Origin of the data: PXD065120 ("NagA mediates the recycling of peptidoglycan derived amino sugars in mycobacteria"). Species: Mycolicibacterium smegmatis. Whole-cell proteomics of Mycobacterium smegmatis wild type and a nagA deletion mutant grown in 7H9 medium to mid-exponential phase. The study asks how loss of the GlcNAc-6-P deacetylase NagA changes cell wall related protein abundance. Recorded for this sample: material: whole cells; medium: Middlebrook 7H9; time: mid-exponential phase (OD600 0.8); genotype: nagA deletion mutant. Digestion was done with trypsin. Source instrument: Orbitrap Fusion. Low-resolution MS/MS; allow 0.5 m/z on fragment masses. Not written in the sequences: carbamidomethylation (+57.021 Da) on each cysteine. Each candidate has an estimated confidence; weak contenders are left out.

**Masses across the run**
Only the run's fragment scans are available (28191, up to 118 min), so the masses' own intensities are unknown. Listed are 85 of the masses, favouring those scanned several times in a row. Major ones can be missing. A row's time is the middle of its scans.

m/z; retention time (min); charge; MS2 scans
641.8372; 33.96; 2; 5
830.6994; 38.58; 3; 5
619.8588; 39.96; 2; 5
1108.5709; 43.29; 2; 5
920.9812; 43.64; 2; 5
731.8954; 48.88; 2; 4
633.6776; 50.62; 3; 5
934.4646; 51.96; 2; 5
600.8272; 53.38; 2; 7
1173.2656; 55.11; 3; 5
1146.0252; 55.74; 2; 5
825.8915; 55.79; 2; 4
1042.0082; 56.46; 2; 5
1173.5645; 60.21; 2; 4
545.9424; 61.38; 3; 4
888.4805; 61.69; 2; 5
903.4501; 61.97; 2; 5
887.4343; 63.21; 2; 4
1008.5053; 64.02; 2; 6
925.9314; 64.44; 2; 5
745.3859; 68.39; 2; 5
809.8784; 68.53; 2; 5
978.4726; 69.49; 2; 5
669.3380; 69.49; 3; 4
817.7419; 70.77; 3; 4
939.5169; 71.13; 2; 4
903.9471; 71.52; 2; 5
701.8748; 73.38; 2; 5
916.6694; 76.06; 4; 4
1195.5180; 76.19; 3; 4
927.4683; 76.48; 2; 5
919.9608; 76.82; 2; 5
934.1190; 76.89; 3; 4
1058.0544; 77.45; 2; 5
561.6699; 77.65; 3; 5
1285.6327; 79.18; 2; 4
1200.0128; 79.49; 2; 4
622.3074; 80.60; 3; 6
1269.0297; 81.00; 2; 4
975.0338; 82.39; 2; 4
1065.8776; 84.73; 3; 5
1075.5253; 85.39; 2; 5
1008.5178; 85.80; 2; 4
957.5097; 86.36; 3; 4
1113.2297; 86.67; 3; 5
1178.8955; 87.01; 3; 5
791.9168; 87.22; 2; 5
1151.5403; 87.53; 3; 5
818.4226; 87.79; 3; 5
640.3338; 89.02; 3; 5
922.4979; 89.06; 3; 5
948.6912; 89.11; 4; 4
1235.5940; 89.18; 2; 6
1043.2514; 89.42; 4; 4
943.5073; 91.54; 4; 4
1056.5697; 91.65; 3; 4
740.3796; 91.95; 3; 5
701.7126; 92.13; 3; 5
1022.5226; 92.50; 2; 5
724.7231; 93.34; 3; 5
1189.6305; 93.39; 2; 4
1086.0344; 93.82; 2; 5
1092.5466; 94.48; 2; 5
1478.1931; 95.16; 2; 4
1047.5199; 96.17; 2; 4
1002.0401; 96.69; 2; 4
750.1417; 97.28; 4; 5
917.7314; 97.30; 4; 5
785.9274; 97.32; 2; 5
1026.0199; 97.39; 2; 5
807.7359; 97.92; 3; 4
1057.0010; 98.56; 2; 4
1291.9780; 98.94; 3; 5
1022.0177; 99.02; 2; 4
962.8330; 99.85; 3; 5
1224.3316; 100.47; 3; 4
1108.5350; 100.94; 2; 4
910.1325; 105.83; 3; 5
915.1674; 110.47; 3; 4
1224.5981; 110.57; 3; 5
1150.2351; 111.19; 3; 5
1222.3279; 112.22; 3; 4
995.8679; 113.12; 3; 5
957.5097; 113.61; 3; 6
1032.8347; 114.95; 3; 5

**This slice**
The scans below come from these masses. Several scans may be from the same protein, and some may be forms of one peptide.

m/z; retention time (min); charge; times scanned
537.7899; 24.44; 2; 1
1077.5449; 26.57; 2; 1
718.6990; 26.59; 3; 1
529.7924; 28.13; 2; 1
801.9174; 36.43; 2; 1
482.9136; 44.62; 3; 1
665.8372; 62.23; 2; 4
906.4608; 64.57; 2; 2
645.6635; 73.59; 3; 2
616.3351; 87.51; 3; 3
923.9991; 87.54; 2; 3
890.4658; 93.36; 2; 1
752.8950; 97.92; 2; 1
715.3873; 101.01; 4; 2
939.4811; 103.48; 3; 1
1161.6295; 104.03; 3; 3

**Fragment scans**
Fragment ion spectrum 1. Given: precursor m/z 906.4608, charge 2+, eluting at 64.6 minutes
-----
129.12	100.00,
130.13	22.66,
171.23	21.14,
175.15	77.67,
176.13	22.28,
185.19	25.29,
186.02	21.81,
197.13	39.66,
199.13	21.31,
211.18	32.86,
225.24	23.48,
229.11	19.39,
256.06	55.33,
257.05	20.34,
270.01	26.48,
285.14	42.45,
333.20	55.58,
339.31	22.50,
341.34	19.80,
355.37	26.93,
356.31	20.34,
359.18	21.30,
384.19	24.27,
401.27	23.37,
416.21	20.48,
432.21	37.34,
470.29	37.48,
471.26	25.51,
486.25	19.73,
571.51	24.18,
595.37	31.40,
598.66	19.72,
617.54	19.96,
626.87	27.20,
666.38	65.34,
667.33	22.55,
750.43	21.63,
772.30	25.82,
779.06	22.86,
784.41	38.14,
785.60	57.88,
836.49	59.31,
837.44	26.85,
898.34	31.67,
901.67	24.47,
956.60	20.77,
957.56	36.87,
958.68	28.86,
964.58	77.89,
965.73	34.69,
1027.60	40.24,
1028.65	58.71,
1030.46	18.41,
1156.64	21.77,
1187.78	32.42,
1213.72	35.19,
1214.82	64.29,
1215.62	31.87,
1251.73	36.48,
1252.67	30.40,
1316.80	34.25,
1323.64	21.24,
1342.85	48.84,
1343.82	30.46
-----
Candidates:
#1 VGVLGAGM(ox)M(ox)GAGIAYVSAR | 99%
Source protein: 3-hydroxyacyl-CoA dehydrogenase (MSMEG_5720, A0R465)
Annotated peaks:
129.12 a2
964.58 y10
175.15 y1
666.38 y6
836.49 y8
333.20 y3
256.06 b3
432.21 y4
965.73 y10 13C
595.37 y5
837.44 y8 13C
779.06 y16^2+
667.33 y6 13C
341.34 a4
229.11 y2-17

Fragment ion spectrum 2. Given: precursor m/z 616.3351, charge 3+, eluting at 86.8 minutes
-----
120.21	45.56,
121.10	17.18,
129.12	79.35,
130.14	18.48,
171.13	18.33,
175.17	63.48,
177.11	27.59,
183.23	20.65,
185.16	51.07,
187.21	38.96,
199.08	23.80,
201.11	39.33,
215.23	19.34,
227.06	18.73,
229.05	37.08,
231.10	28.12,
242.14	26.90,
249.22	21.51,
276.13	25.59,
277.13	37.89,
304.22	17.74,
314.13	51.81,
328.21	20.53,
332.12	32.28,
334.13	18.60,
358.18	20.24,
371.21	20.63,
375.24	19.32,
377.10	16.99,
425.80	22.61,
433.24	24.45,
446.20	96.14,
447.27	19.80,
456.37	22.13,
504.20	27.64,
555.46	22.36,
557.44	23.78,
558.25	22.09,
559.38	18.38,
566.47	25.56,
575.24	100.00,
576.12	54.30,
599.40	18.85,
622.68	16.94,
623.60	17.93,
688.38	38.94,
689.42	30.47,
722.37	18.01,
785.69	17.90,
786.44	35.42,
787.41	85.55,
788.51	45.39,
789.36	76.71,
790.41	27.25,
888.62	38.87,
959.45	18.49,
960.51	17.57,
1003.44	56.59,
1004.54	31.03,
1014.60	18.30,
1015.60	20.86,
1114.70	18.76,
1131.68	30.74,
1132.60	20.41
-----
Candidates:
#1 AGFEVVLKDVTLEAAER | 99%
Source protein: 3-hydroxyacyl-CoA dehydrogenase (MSMEG_5720, A0R465)
Annotated peaks:
575.24 y5
446.20 y4
129.12 b2
789.36 y7
175.17 y1
1003.44 y9
120.21 Imm-F
688.38 y6
888.62 y16^2+ or y8
786.44 y14^2+
1004.54 y9 13C
1131.68 y10
504.20 b5
790.41 y7 13C
276.13 b3
566.47 y10^2+
1132.60 y10 13C
358.18 y3-17
447.27 y4 13C
375.24 y3
959.45 b9
722.37 y13^2+
304.22 y2

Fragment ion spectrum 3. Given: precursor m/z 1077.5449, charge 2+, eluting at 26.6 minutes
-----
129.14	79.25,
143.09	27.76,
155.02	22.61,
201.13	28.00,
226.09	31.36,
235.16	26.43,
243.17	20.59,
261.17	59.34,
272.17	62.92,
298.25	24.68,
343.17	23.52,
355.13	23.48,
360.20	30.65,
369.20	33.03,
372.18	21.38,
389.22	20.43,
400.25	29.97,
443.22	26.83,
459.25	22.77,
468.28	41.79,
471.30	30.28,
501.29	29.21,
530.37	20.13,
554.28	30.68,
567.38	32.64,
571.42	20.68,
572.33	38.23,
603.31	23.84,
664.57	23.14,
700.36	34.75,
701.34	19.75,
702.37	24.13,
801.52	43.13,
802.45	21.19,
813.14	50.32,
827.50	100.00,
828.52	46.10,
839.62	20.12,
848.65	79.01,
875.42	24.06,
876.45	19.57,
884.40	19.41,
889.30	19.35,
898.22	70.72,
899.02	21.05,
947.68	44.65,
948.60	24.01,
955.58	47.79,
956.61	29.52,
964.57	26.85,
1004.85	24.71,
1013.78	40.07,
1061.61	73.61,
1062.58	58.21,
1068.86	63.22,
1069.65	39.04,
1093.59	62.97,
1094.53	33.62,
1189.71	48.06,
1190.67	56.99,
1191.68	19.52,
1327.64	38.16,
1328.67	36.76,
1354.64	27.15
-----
Candidates:
#1 KAAEATGATYEPHPAEAVVNK | 99%
Source protein: 3-hydroxyacyl-CoA dehydrogenase (MSMEG_5720, A0R465)
Annotated peaks:
827.50 y8
129.14 y1-18
848.65 b17^2+
1061.61 y10
898.22 b18^2+
1068.86 prec-18^2+
1093.59 b11
261.17 y2
1062.58 y10 13C
1190.67 y11
813.14 b16^2+
828.52 y8 13C
947.68 b19^2+
801.52 b9
1013.78 y20^2+
572.33 b6
1327.64 b13
1328.67 b13 13C
700.36 b8
1094.53 b11 13C
554.28 b6-18
360.20 y3
471.30 b5
400.25 b4
964.57 y9
443.22 a5
343.17 y3-17
664.57 b13^2+
459.25 y4
372.18 a4
802.45 b9 13C
243.17 a3 or y2-18
530.37 y5
701.34 b8 13C
1191.68 y11 13C

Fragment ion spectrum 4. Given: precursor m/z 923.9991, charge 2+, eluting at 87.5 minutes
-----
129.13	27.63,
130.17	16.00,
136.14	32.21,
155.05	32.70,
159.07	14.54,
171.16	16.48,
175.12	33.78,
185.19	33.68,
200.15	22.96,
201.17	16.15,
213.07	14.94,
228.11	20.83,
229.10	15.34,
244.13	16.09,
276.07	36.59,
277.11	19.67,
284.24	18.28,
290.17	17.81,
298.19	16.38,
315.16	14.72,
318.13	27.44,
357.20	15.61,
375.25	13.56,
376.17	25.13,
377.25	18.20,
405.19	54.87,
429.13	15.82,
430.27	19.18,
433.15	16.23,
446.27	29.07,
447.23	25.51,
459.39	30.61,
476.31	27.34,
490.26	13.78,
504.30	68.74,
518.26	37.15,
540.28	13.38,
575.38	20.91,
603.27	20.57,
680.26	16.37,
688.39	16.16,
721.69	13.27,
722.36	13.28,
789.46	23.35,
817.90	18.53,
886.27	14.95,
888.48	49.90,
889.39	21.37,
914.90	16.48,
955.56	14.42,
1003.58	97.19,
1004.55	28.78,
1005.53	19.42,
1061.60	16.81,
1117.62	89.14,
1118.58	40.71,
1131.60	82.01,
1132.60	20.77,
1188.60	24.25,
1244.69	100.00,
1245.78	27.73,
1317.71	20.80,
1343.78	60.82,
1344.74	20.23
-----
The same neutral mass as scan 2, in a different charge state. Shared peaks include scan 2's b5, y1, y3, y4, y6, y7, y9 and y10.
Candidates:
#1 AGFEVVLKDVTLEAAER | 99%
Source protein: 3-hydroxyacyl-CoA dehydrogenase (MSMEG_5720, A0R465)
Annotated peaks:
1244.69 y11
1003.58 y9
1131.60 y10
504.30 b5
1343.78 y12
405.19 b4
888.48 y8
276.07 b3
175.12 y1
446.27 y4
1004.55 y9 13C
1245.78 y11 13C
129.13 b2
476.31 a5
789.46 y7
889.39 y8 13C
575.38 y5 or a6
1132.60 y10 13C
603.27 b6
1344.74 y12 13C
914.90 prec-18^2+
688.39 y6
429.13 y4-17
357.20 y3-18
375.25 y3

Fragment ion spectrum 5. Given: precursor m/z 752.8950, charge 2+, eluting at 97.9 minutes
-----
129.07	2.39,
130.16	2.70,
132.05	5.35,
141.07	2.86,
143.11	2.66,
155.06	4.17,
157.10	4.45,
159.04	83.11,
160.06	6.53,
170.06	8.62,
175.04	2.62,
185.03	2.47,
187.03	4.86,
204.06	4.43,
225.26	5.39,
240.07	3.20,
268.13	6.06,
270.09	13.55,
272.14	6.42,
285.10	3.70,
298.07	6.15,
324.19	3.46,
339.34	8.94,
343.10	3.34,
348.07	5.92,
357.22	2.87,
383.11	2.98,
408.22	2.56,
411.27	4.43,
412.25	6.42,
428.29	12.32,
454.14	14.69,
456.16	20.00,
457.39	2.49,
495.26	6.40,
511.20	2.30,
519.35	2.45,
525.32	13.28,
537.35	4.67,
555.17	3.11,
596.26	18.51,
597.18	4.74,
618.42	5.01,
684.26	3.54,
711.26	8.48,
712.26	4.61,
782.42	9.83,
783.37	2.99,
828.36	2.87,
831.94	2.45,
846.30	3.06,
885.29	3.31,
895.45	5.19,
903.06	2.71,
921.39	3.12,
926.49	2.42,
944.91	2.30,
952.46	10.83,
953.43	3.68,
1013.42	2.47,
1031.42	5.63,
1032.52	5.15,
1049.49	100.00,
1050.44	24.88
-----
Candidates:
#1 VGLWPGLADTFGSGK | 99%
Source protein: 3-hydroxyacyl-CoA dehydrogenase (MSMEG_5720, A0R465)
Annotated peaks:
1049.49 y11
159.04 Imm-W
1050.44 y11 13C
456.16 b4
596.26 y6
270.09 b3
525.32 a5 or y11^2+
428.29 a4
952.46 y10
782.42 y8
711.26 y7
495.26 y5
348.07 y4
1031.42 y11-18
895.45 y9
187.03 y2-17
597.18 y6 13C
712.26 y7 13C
157.10 b2
204.06 y2
953.43 y10 13C
783.37 y8 13C

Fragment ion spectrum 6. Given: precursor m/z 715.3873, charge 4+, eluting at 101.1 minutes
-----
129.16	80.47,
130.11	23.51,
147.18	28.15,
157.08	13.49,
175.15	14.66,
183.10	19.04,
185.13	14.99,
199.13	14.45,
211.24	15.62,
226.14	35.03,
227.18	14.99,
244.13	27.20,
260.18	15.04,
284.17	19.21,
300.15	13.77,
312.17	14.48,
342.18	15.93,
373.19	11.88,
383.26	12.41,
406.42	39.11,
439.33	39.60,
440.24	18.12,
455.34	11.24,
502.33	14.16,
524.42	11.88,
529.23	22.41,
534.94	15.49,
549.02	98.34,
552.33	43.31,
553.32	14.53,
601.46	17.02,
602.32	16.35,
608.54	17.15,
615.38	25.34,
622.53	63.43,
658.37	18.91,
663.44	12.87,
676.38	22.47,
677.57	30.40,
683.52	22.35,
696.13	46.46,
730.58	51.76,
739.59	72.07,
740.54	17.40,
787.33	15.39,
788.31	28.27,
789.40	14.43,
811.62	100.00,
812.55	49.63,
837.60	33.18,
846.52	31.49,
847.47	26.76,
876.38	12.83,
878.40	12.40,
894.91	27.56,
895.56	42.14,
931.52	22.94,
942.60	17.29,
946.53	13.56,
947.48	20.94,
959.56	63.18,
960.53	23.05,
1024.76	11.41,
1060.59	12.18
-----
Candidates:
#1 RQEDFIGIHFFSPVDKMPLVEIIK | 99%
Source protein: 3-hydroxyacyl-CoA dehydrogenase (MSMEG_5720, A0R465)
Annotated peaks:
811.62 y7
549.02 b9^2+
129.16 a1 or y1-18
739.59 b12^2+
622.53 b10^2+
959.56 b8
730.58 b12-18^2+
812.55 y7 13C
696.13 b11^2+
406.42 y7^2+
837.60 b14^2+
846.52 b7
788.31 b13^2+
147.18 y1
894.91 b15^2+
960.53 b8 13C
676.38 b5
529.23 b4
658.37 b5-18
942.60 y8
601.46 y5
260.18 y2
502.33 y4
373.19 y3
1024.76 b17^2+

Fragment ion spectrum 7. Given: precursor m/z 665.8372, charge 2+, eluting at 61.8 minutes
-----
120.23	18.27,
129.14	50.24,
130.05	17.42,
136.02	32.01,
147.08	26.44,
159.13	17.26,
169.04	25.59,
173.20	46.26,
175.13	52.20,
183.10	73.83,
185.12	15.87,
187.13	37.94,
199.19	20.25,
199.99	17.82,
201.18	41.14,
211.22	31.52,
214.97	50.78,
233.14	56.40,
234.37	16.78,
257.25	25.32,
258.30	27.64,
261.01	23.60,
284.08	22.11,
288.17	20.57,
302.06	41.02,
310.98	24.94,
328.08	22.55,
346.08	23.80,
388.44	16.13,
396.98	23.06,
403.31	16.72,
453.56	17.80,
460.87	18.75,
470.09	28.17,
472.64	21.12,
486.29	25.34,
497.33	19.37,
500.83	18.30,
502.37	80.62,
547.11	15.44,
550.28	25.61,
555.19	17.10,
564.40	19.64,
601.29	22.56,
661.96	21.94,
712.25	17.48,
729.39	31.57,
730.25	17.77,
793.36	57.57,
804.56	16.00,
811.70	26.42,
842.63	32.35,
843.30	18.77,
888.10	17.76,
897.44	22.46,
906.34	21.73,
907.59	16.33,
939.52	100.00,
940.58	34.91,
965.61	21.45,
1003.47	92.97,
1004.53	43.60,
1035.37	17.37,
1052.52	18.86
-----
Candidates:
#1 VDIPLQDM(ox)IDR | 99%
Source protein: 3-hydroxyacyl-CoA dehydrogenase (MSMEG_5720, A0R465)
Annotated peaks:
1003.47 y8
502.37 y8^2+
793.36 y6
175.13 y1
214.97 b2
1004.53 y8 13C
187.13 a2
550.28 y4
328.08 b3
906.34 y7
403.31 y3

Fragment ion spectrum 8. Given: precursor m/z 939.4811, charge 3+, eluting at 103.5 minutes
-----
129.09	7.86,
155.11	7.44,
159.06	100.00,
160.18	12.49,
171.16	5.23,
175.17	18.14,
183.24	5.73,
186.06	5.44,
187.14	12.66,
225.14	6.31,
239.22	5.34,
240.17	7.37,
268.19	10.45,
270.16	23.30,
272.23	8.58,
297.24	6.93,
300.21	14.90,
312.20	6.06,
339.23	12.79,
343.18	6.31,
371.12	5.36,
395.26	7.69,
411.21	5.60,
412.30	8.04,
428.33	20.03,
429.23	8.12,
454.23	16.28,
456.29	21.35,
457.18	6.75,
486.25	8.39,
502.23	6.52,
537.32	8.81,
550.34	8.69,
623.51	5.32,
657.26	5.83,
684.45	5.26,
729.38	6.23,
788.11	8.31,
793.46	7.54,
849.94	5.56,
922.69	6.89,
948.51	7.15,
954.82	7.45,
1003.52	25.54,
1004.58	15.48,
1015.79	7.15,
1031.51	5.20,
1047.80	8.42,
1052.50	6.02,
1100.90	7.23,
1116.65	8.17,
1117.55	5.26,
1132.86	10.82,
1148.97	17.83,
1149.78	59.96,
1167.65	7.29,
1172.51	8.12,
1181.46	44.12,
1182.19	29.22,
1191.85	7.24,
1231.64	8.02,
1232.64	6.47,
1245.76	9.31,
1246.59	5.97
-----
Relative to scan 7, the neutral mass is about 1485.76 Da heavier. Shared peaks include scan 7's y1, y4, y8 and y8^2+.
Candidates:
#1 VGLWPGLADTFGSGKVDIPLQDM(ox)IDR | 90%
Source protein: 3-hydroxyacyl-CoA dehydrogenase (MSMEG_5720, A0R465)
Annotated peaks:
159.06 Imm-W
1181.46 y22^2+
1003.52 y8
270.16 b3
456.29 b4
428.33 a4
175.17 y1
1004.58 y8 13C
1132.86 y21^2+
550.34 y4
272.23 y2-18
1047.80 y19^2+
788.11 y22^3+
1116.65 y9
1231.64 y10
129.09 a2
457.18 b4 13C
502.23 y8^2+
1232.64 y10 13C
1117.55 y9 13C

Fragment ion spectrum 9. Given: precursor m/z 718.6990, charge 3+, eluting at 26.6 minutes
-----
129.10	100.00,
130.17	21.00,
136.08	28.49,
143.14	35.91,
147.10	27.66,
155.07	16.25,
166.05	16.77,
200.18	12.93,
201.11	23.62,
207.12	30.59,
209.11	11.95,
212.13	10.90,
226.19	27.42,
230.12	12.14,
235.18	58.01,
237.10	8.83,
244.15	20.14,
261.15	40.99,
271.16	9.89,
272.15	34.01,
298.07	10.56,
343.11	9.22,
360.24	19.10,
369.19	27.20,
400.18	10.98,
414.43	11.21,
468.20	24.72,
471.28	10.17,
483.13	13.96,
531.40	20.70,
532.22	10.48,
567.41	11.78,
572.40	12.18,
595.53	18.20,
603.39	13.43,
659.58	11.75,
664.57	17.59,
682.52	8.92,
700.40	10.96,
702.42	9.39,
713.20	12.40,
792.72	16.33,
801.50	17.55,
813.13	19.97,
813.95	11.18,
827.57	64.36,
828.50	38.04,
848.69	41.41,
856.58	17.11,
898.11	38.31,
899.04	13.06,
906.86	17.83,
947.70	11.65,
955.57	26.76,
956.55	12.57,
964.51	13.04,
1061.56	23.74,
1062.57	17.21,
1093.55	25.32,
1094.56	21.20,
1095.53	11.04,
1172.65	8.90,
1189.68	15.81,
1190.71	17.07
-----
Same neutral mass as scan 3, at another charge and at about the same time. Recurring here: that scan's b16^2+, b17^2+, b18^2+, b19^2+, y2, y3, y8 and y10.
Candidates:
#1 KAAEATGATYEPHPAEAVVNK | 99%
Source protein: 3-hydroxyacyl-CoA dehydrogenase (MSMEG_5720, A0R465)
Annotated peaks:
129.10 y1-18
827.57 y8
848.69 b17^2+
261.15 y2
898.11 b18^2+
828.50 y8 13C
136.08 Imm-Y
147.10 y1
1093.55 b11
1061.56 y10
1094.56 b11 13C
531.40 y10^2+
244.15 y2-17
813.13 b16^2+
360.24 y3
664.57 b13^2+
801.50 b9
1062.57 y10 13C
1190.71 y11 or b12
964.51 y9 or b10
200.18 b2
572.40 b6
230.12 y4^2+
947.70 b19^2+
414.43 y8^2+
400.18 b4
700.40 b8
471.28 b5
271.16 b3
1172.65 y11-18 or b12-18

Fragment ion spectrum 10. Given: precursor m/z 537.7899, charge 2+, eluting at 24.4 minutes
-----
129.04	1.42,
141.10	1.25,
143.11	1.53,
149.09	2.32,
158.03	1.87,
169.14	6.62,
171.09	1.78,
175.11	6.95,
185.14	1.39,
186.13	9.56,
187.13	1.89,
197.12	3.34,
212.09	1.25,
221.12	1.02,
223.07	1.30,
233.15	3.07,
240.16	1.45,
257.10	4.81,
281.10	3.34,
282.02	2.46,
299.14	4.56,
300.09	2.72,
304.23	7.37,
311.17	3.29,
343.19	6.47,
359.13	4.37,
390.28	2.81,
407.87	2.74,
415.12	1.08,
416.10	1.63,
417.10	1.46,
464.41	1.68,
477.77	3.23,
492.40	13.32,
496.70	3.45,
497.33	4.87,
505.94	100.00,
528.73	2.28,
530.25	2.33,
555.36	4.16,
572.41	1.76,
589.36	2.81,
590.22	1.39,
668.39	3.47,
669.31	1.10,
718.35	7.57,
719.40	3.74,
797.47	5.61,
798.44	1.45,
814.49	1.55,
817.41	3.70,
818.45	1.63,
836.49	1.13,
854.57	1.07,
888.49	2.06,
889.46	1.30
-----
Candidates:
#1 M(ox)IEIGRPSR | 90%
Source protein: 3-hydroxyacyl-CoA dehydrogenase (MSMEG_5720, A0R465)
Annotated peaks:
175.11 y1
343.19 y6^2+
797.47 y7-17
497.33 y4-18
359.13 y3
555.36 y5-17
668.39 y6-17
233.15 a2
390.28 b3
528.73 prec-18^2+
798.44 y7-17 13C
669.31 y6-17 13C

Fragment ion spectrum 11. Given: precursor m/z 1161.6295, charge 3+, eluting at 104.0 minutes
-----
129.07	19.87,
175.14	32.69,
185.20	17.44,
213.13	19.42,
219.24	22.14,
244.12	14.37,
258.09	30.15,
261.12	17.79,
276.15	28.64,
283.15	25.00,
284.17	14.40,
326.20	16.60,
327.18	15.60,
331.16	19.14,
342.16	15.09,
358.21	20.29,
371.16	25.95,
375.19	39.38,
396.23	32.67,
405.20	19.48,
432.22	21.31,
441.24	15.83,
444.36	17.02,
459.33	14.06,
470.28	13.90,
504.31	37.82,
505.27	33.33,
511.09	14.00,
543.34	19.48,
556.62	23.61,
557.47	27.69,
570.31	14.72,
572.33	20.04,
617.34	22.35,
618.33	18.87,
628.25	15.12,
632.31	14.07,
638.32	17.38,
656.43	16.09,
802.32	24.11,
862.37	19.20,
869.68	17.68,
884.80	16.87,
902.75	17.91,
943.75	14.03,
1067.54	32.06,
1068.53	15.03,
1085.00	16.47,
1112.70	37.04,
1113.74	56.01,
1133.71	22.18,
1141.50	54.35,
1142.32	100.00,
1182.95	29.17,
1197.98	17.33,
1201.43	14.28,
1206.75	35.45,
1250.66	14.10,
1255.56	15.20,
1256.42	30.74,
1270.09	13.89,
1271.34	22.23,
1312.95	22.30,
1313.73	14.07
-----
Candidates:
#1 VFQEIEDIVEPNAILGSNTSTLPITGLATGVKR | 90%
Source protein: 3-hydroxyacyl-CoA dehydrogenase (MSMEG_5720, A0R465)
Annotated peaks:
1141.50 y23^2+
375.19 b3
504.31 b4
1112.70 y11
175.14 y1
617.34 b5
219.24 a2
358.21 b3-17
543.34 y5-17
884.80 b16^2+
1255.56 y25^2+
459.33 y4
943.75 y19^2+

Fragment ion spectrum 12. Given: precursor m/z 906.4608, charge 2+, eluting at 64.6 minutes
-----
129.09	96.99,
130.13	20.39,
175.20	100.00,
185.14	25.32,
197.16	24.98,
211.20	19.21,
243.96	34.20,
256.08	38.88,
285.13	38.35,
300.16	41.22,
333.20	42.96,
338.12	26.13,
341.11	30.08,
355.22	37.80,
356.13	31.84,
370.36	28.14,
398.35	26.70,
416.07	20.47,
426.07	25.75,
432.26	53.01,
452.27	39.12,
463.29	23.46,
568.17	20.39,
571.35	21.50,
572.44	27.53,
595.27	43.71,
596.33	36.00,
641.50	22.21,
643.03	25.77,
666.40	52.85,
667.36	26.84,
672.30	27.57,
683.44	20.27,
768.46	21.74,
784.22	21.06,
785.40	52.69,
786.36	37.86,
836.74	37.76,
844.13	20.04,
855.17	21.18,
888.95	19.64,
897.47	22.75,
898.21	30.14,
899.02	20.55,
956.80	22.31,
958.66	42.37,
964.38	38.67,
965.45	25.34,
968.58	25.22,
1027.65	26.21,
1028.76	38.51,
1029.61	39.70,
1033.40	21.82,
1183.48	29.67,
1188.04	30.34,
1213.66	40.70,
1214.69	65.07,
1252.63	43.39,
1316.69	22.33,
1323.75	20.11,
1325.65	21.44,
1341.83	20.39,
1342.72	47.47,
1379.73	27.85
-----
The same precursor as scan 1 and at about the same time. Recurring here: scan 1's b3, y1, y3, y4, y5, y6, y8 and y10.
Candidates:
#1 VGVLGAGM(ox)M(ox)GAGIAYVSAR | 99%
Source protein: 3-hydroxyacyl-CoA dehydrogenase (MSMEG_5720, A0R465)
Annotated peaks:
175.20 y1
129.09 a2
432.26 y4
666.40 y6
595.27 y5
333.20 y3
256.08 b3
964.38 y10
836.74 y8
667.36 y6 13C
398.35 a5
426.07 b5
965.45 y10 13C
897.47 prec-18^2+
1033.40 b12
683.44 b8-18

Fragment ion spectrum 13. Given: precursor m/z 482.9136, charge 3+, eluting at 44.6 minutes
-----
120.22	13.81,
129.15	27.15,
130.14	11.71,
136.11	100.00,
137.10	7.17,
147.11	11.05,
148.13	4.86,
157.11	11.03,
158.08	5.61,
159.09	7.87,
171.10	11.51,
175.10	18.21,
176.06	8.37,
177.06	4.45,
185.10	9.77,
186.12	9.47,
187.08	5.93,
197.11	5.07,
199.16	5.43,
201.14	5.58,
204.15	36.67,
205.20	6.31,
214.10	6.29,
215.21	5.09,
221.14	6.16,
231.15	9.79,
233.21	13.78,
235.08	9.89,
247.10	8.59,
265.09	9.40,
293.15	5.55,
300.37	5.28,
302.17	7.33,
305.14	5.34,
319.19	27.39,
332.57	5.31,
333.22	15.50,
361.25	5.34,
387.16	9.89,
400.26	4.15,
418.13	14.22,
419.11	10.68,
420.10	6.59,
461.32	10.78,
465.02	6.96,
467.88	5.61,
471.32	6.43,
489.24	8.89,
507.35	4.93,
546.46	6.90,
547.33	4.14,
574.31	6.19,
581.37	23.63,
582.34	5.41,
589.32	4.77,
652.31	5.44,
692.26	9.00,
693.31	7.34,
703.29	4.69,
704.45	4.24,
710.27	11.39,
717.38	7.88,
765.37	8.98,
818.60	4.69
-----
Candidates:
#1 LKGAGFYEYVDGK | 99%
Source protein: 3-hydroxyacyl-CoA dehydrogenase (MSMEG_5720, A0R465)
Annotated peaks:
136.11 Imm-Y
204.15 y2
319.19 y3
129.15 y1-18
581.37 y5
418.13 y4
120.22 Imm-F
710.27 y6
147.11 y1
302.17 y3-17
574.31 b6
582.34 y5 13C
400.26 y4-18

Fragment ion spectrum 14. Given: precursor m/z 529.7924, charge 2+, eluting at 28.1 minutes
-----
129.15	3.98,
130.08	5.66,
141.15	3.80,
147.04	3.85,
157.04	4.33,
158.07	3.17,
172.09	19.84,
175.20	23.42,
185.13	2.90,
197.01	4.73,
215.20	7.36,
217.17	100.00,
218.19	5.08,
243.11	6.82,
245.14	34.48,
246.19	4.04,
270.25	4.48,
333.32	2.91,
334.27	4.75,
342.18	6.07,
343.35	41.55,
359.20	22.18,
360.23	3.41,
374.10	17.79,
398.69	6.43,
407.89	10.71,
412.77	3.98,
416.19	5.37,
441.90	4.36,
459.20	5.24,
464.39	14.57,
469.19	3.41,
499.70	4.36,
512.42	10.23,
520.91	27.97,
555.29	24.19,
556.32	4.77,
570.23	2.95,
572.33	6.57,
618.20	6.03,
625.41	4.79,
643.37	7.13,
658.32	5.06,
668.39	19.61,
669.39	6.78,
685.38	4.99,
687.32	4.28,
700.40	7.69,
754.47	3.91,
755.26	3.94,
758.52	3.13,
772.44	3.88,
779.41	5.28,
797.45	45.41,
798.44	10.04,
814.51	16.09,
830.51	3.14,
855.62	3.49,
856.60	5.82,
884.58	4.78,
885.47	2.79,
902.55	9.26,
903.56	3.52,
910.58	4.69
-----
Against scan 10, the neutral mass is about 15.99 Da lighter. Recurring here: scan 10's y1, y3 and y6^2+. Shifted by that mass: scan 10's b3 to 374.10.
Candidates:
#1 MIEIGRPSR | 99%
Source protein: 3-hydroxyacyl-CoA dehydrogenase (MSMEG_5720, A0R465)
Annotated peaks:
217.17 a2
797.45 b7
343.35 y6^2+
245.14 b2
520.91 prec-18^2+
555.29 y5-17
175.20 y1
359.20 y3
668.39 y6-17
374.10 b3
814.51 y7
464.39 y8^2+
407.89 y7^2+
798.44 b7 13C
700.40 b6
669.39 y6-17 13C
572.33 y5
342.18 y3-17
779.41 b7-18
685.38 y6
884.58 b8
556.32 y5-17 13C
910.58 y8-17
360.23 y3 13C
469.19 b4-18
885.47 b8 13C

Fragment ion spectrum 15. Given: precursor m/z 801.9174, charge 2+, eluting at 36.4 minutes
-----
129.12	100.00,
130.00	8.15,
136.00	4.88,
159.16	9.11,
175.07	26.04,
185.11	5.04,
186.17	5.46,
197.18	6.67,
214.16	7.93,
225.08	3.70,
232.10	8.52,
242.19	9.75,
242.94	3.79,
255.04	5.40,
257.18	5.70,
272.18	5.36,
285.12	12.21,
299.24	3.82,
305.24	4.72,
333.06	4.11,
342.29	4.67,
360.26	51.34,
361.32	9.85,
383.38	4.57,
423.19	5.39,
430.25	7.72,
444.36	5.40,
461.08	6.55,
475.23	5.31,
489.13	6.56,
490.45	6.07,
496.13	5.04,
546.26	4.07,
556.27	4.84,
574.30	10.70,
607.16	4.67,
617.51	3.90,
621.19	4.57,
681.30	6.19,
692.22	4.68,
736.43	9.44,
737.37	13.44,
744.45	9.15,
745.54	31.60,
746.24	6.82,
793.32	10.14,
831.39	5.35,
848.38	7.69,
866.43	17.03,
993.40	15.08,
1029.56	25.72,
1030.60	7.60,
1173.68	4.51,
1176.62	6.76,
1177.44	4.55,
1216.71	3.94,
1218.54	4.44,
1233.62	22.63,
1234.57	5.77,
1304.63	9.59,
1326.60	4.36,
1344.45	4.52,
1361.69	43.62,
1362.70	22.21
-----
Candidates:
#1 LKGAGFYEYVDGKR | 99%
Source protein: 3-hydroxyacyl-CoA dehydrogenase (MSMEG_5720, A0R465)
Annotated peaks:
360.26 y3
1361.69 y12
745.54 y13^2+
175.07 y1
1029.56 y8 or b9
1233.62 y10
1362.70 y12 13C
866.43 y7 or b8
737.37 y6 or b7
285.12 y2-18
574.30 y5 or b6
361.32 y3 13C
242.19 b2
1304.63 y11
736.43 y13-18^2+
214.16 a2
1176.62 y9
681.30 y12^2+
1234.57 y10 13C
475.23 y4
136.00 Imm-Y
1177.44 y9 13C
546.26 a6
617.51 y10^2+
299.24 b3
225.08 b2-17

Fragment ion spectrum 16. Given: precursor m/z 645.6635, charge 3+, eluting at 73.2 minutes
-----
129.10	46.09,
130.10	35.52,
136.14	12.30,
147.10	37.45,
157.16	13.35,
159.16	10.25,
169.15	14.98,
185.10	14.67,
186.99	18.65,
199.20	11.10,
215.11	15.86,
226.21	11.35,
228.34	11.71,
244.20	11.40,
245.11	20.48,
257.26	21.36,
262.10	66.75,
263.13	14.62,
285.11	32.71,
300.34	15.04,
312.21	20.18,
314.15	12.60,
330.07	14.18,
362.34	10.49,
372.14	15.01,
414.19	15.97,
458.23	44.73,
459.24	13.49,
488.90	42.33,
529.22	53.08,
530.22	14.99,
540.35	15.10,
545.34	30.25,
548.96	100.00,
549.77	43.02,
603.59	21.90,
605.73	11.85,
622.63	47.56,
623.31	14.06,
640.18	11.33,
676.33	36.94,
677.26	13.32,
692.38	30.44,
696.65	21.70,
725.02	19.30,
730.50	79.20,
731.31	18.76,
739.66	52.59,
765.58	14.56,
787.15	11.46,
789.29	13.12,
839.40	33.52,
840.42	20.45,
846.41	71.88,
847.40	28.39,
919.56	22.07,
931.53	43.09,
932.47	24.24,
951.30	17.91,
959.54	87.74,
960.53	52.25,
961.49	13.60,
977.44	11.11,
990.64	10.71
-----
Relative to scan 6, this peptide measures about 923.55 Da lighter. The peaks in common include that scan's b4, b5, b7, b8, b9^2+, b10^2+, b12^2+ and y1.
Candidates:
#1 RQEDFIGIHFFSPVDK | 99%
Source protein: 3-hydroxyacyl-CoA dehydrogenase (MSMEG_5720, A0R465)
Annotated peaks:
548.96 b9^2+
959.54 b8
730.50 b12-18^2+
846.41 b7
262.10 y2
529.22 b4
739.66 b12^2+
960.53 b8 13C
622.63 b10^2+
129.10 a1 or y1-18
458.23 y4
488.90 y8^2+
147.10 y1
676.33 b5
839.40 y7
285.11 b2
692.38 y6
545.34 y5 or y9^2+
847.40 b7 13C
257.26 a2
245.11 y2-17
840.42 y7 13C
414.19 b3
530.22 b4 13C
459.24 y4 13C
677.26 b5 13C
789.29 b6

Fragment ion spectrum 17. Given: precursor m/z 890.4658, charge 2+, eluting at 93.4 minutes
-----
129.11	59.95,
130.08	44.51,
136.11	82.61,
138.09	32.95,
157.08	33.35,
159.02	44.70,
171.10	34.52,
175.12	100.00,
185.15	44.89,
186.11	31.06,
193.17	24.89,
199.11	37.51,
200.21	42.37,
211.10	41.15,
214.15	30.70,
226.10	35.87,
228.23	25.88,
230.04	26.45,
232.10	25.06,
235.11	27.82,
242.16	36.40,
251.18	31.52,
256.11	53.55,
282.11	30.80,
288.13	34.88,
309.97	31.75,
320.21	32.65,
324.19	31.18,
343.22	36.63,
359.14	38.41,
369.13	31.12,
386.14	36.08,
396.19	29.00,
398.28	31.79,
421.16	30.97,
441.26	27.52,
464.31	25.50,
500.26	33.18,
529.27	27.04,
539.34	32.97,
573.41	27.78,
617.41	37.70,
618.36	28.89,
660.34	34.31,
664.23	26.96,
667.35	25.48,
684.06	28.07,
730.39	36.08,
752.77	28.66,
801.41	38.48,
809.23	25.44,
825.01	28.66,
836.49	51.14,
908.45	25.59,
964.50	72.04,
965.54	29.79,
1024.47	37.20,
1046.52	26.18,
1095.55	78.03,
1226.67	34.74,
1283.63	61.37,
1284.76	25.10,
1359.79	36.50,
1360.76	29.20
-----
Against scan 1, this peptide measures about 31.99 Da lighter. Shared peaks include that scan's b3, y1, y8 and y10.
Candidates:
#1 VGVLGAGMMGAGIAYVSAR | 99%
Source protein: 3-hydroxyacyl-CoA dehydrogenase (MSMEG_5720, A0R465)
Annotated peaks:
175.12 y1
136.11 Imm-Y
1095.55 y11
964.50 y10
1283.63 y13
129.11 a2
256.11 b3
836.49 y8
1226.67 y12
157.08 b2
398.28 a5
369.13 b4
965.54 y10 13C
228.23 a3 or y2-18
667.35 b8-18
1284.76 y13 13C

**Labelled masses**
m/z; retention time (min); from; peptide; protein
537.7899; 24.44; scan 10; M(ox)IEIGRPSR; 3-hydroxyacyl-CoA dehydrogenase (A0R465)
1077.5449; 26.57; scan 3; KAAEATGATYEPHPAEAVVNK; 3-hydroxyacyl-CoA dehydrogenase (A0R465)
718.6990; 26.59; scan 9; KAAEATGATYEPHPAEAVVNK; 3-hydroxyacyl-CoA dehydrogenase (A0R465)
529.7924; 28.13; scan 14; MIEIGRPSR; 3-hydroxyacyl-CoA dehydrogenase (A0R465)
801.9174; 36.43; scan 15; LKGAGFYEYVDGKR; 3-hydroxyacyl-CoA dehydrogenase (A0R465)
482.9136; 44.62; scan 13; LKGAGFYEYVDGK; 3-hydroxyacyl-CoA dehydrogenase (A0R465)
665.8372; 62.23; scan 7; VDIPLQDM(ox)IDR; 3-hydroxyacyl-CoA dehydrogenase (A0R465)
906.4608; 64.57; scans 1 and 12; VGVLGAGM(ox)M(ox)GAGIAYVSAR; 3-hydroxyacyl-CoA dehydrogenase (A0R465)
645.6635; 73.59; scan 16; RQEDFIGIHFFSPVDK; 3-hydroxyacyl-CoA dehydrogenase (A0R465)
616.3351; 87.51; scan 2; AGFEVVLKDVTLEAAER; 3-hydroxyacyl-CoA dehydrogenase (A0R465)
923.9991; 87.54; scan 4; AGFEVVLKDVTLEAAER; 3-hydroxyacyl-CoA dehydrogenase (A0R465)
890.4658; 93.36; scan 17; VGVLGAGMMGAGIAYVSAR; 3-hydroxyacyl-CoA dehydrogenase (A0R465)
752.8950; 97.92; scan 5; VGLWPGLADTFGSGK; 3-hydroxyacyl-CoA dehydrogenase (A0R465)
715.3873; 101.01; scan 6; RQEDFIGIHFFSPVDKMPLVEIIK; 3-hydroxyacyl-CoA dehydrogenase (A0R465)
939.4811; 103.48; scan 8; VGLWPGLADTFGSGKVDIPLQDM(ox)IDR; 3-hydroxyacyl-CoA dehydrogenase (A0R465)
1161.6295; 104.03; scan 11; VFQEIEDIVEPNAILGSNTSTLPITGLATGVKR; 3-hydroxyacyl-CoA dehydrogenase (A0R465)

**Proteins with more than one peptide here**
- Scans 1, 2, 3, 4, 5, 6, 7, 8, 9, 10, 11, 12, 13, 14, 15, 16 and 17: 12 peptides of 3-hydroxyacyl-CoA dehydrogenase (MSMEG_5720, A0R465). These scans cover residues 328-363, 422-477 and 569-638 of its 720 residues.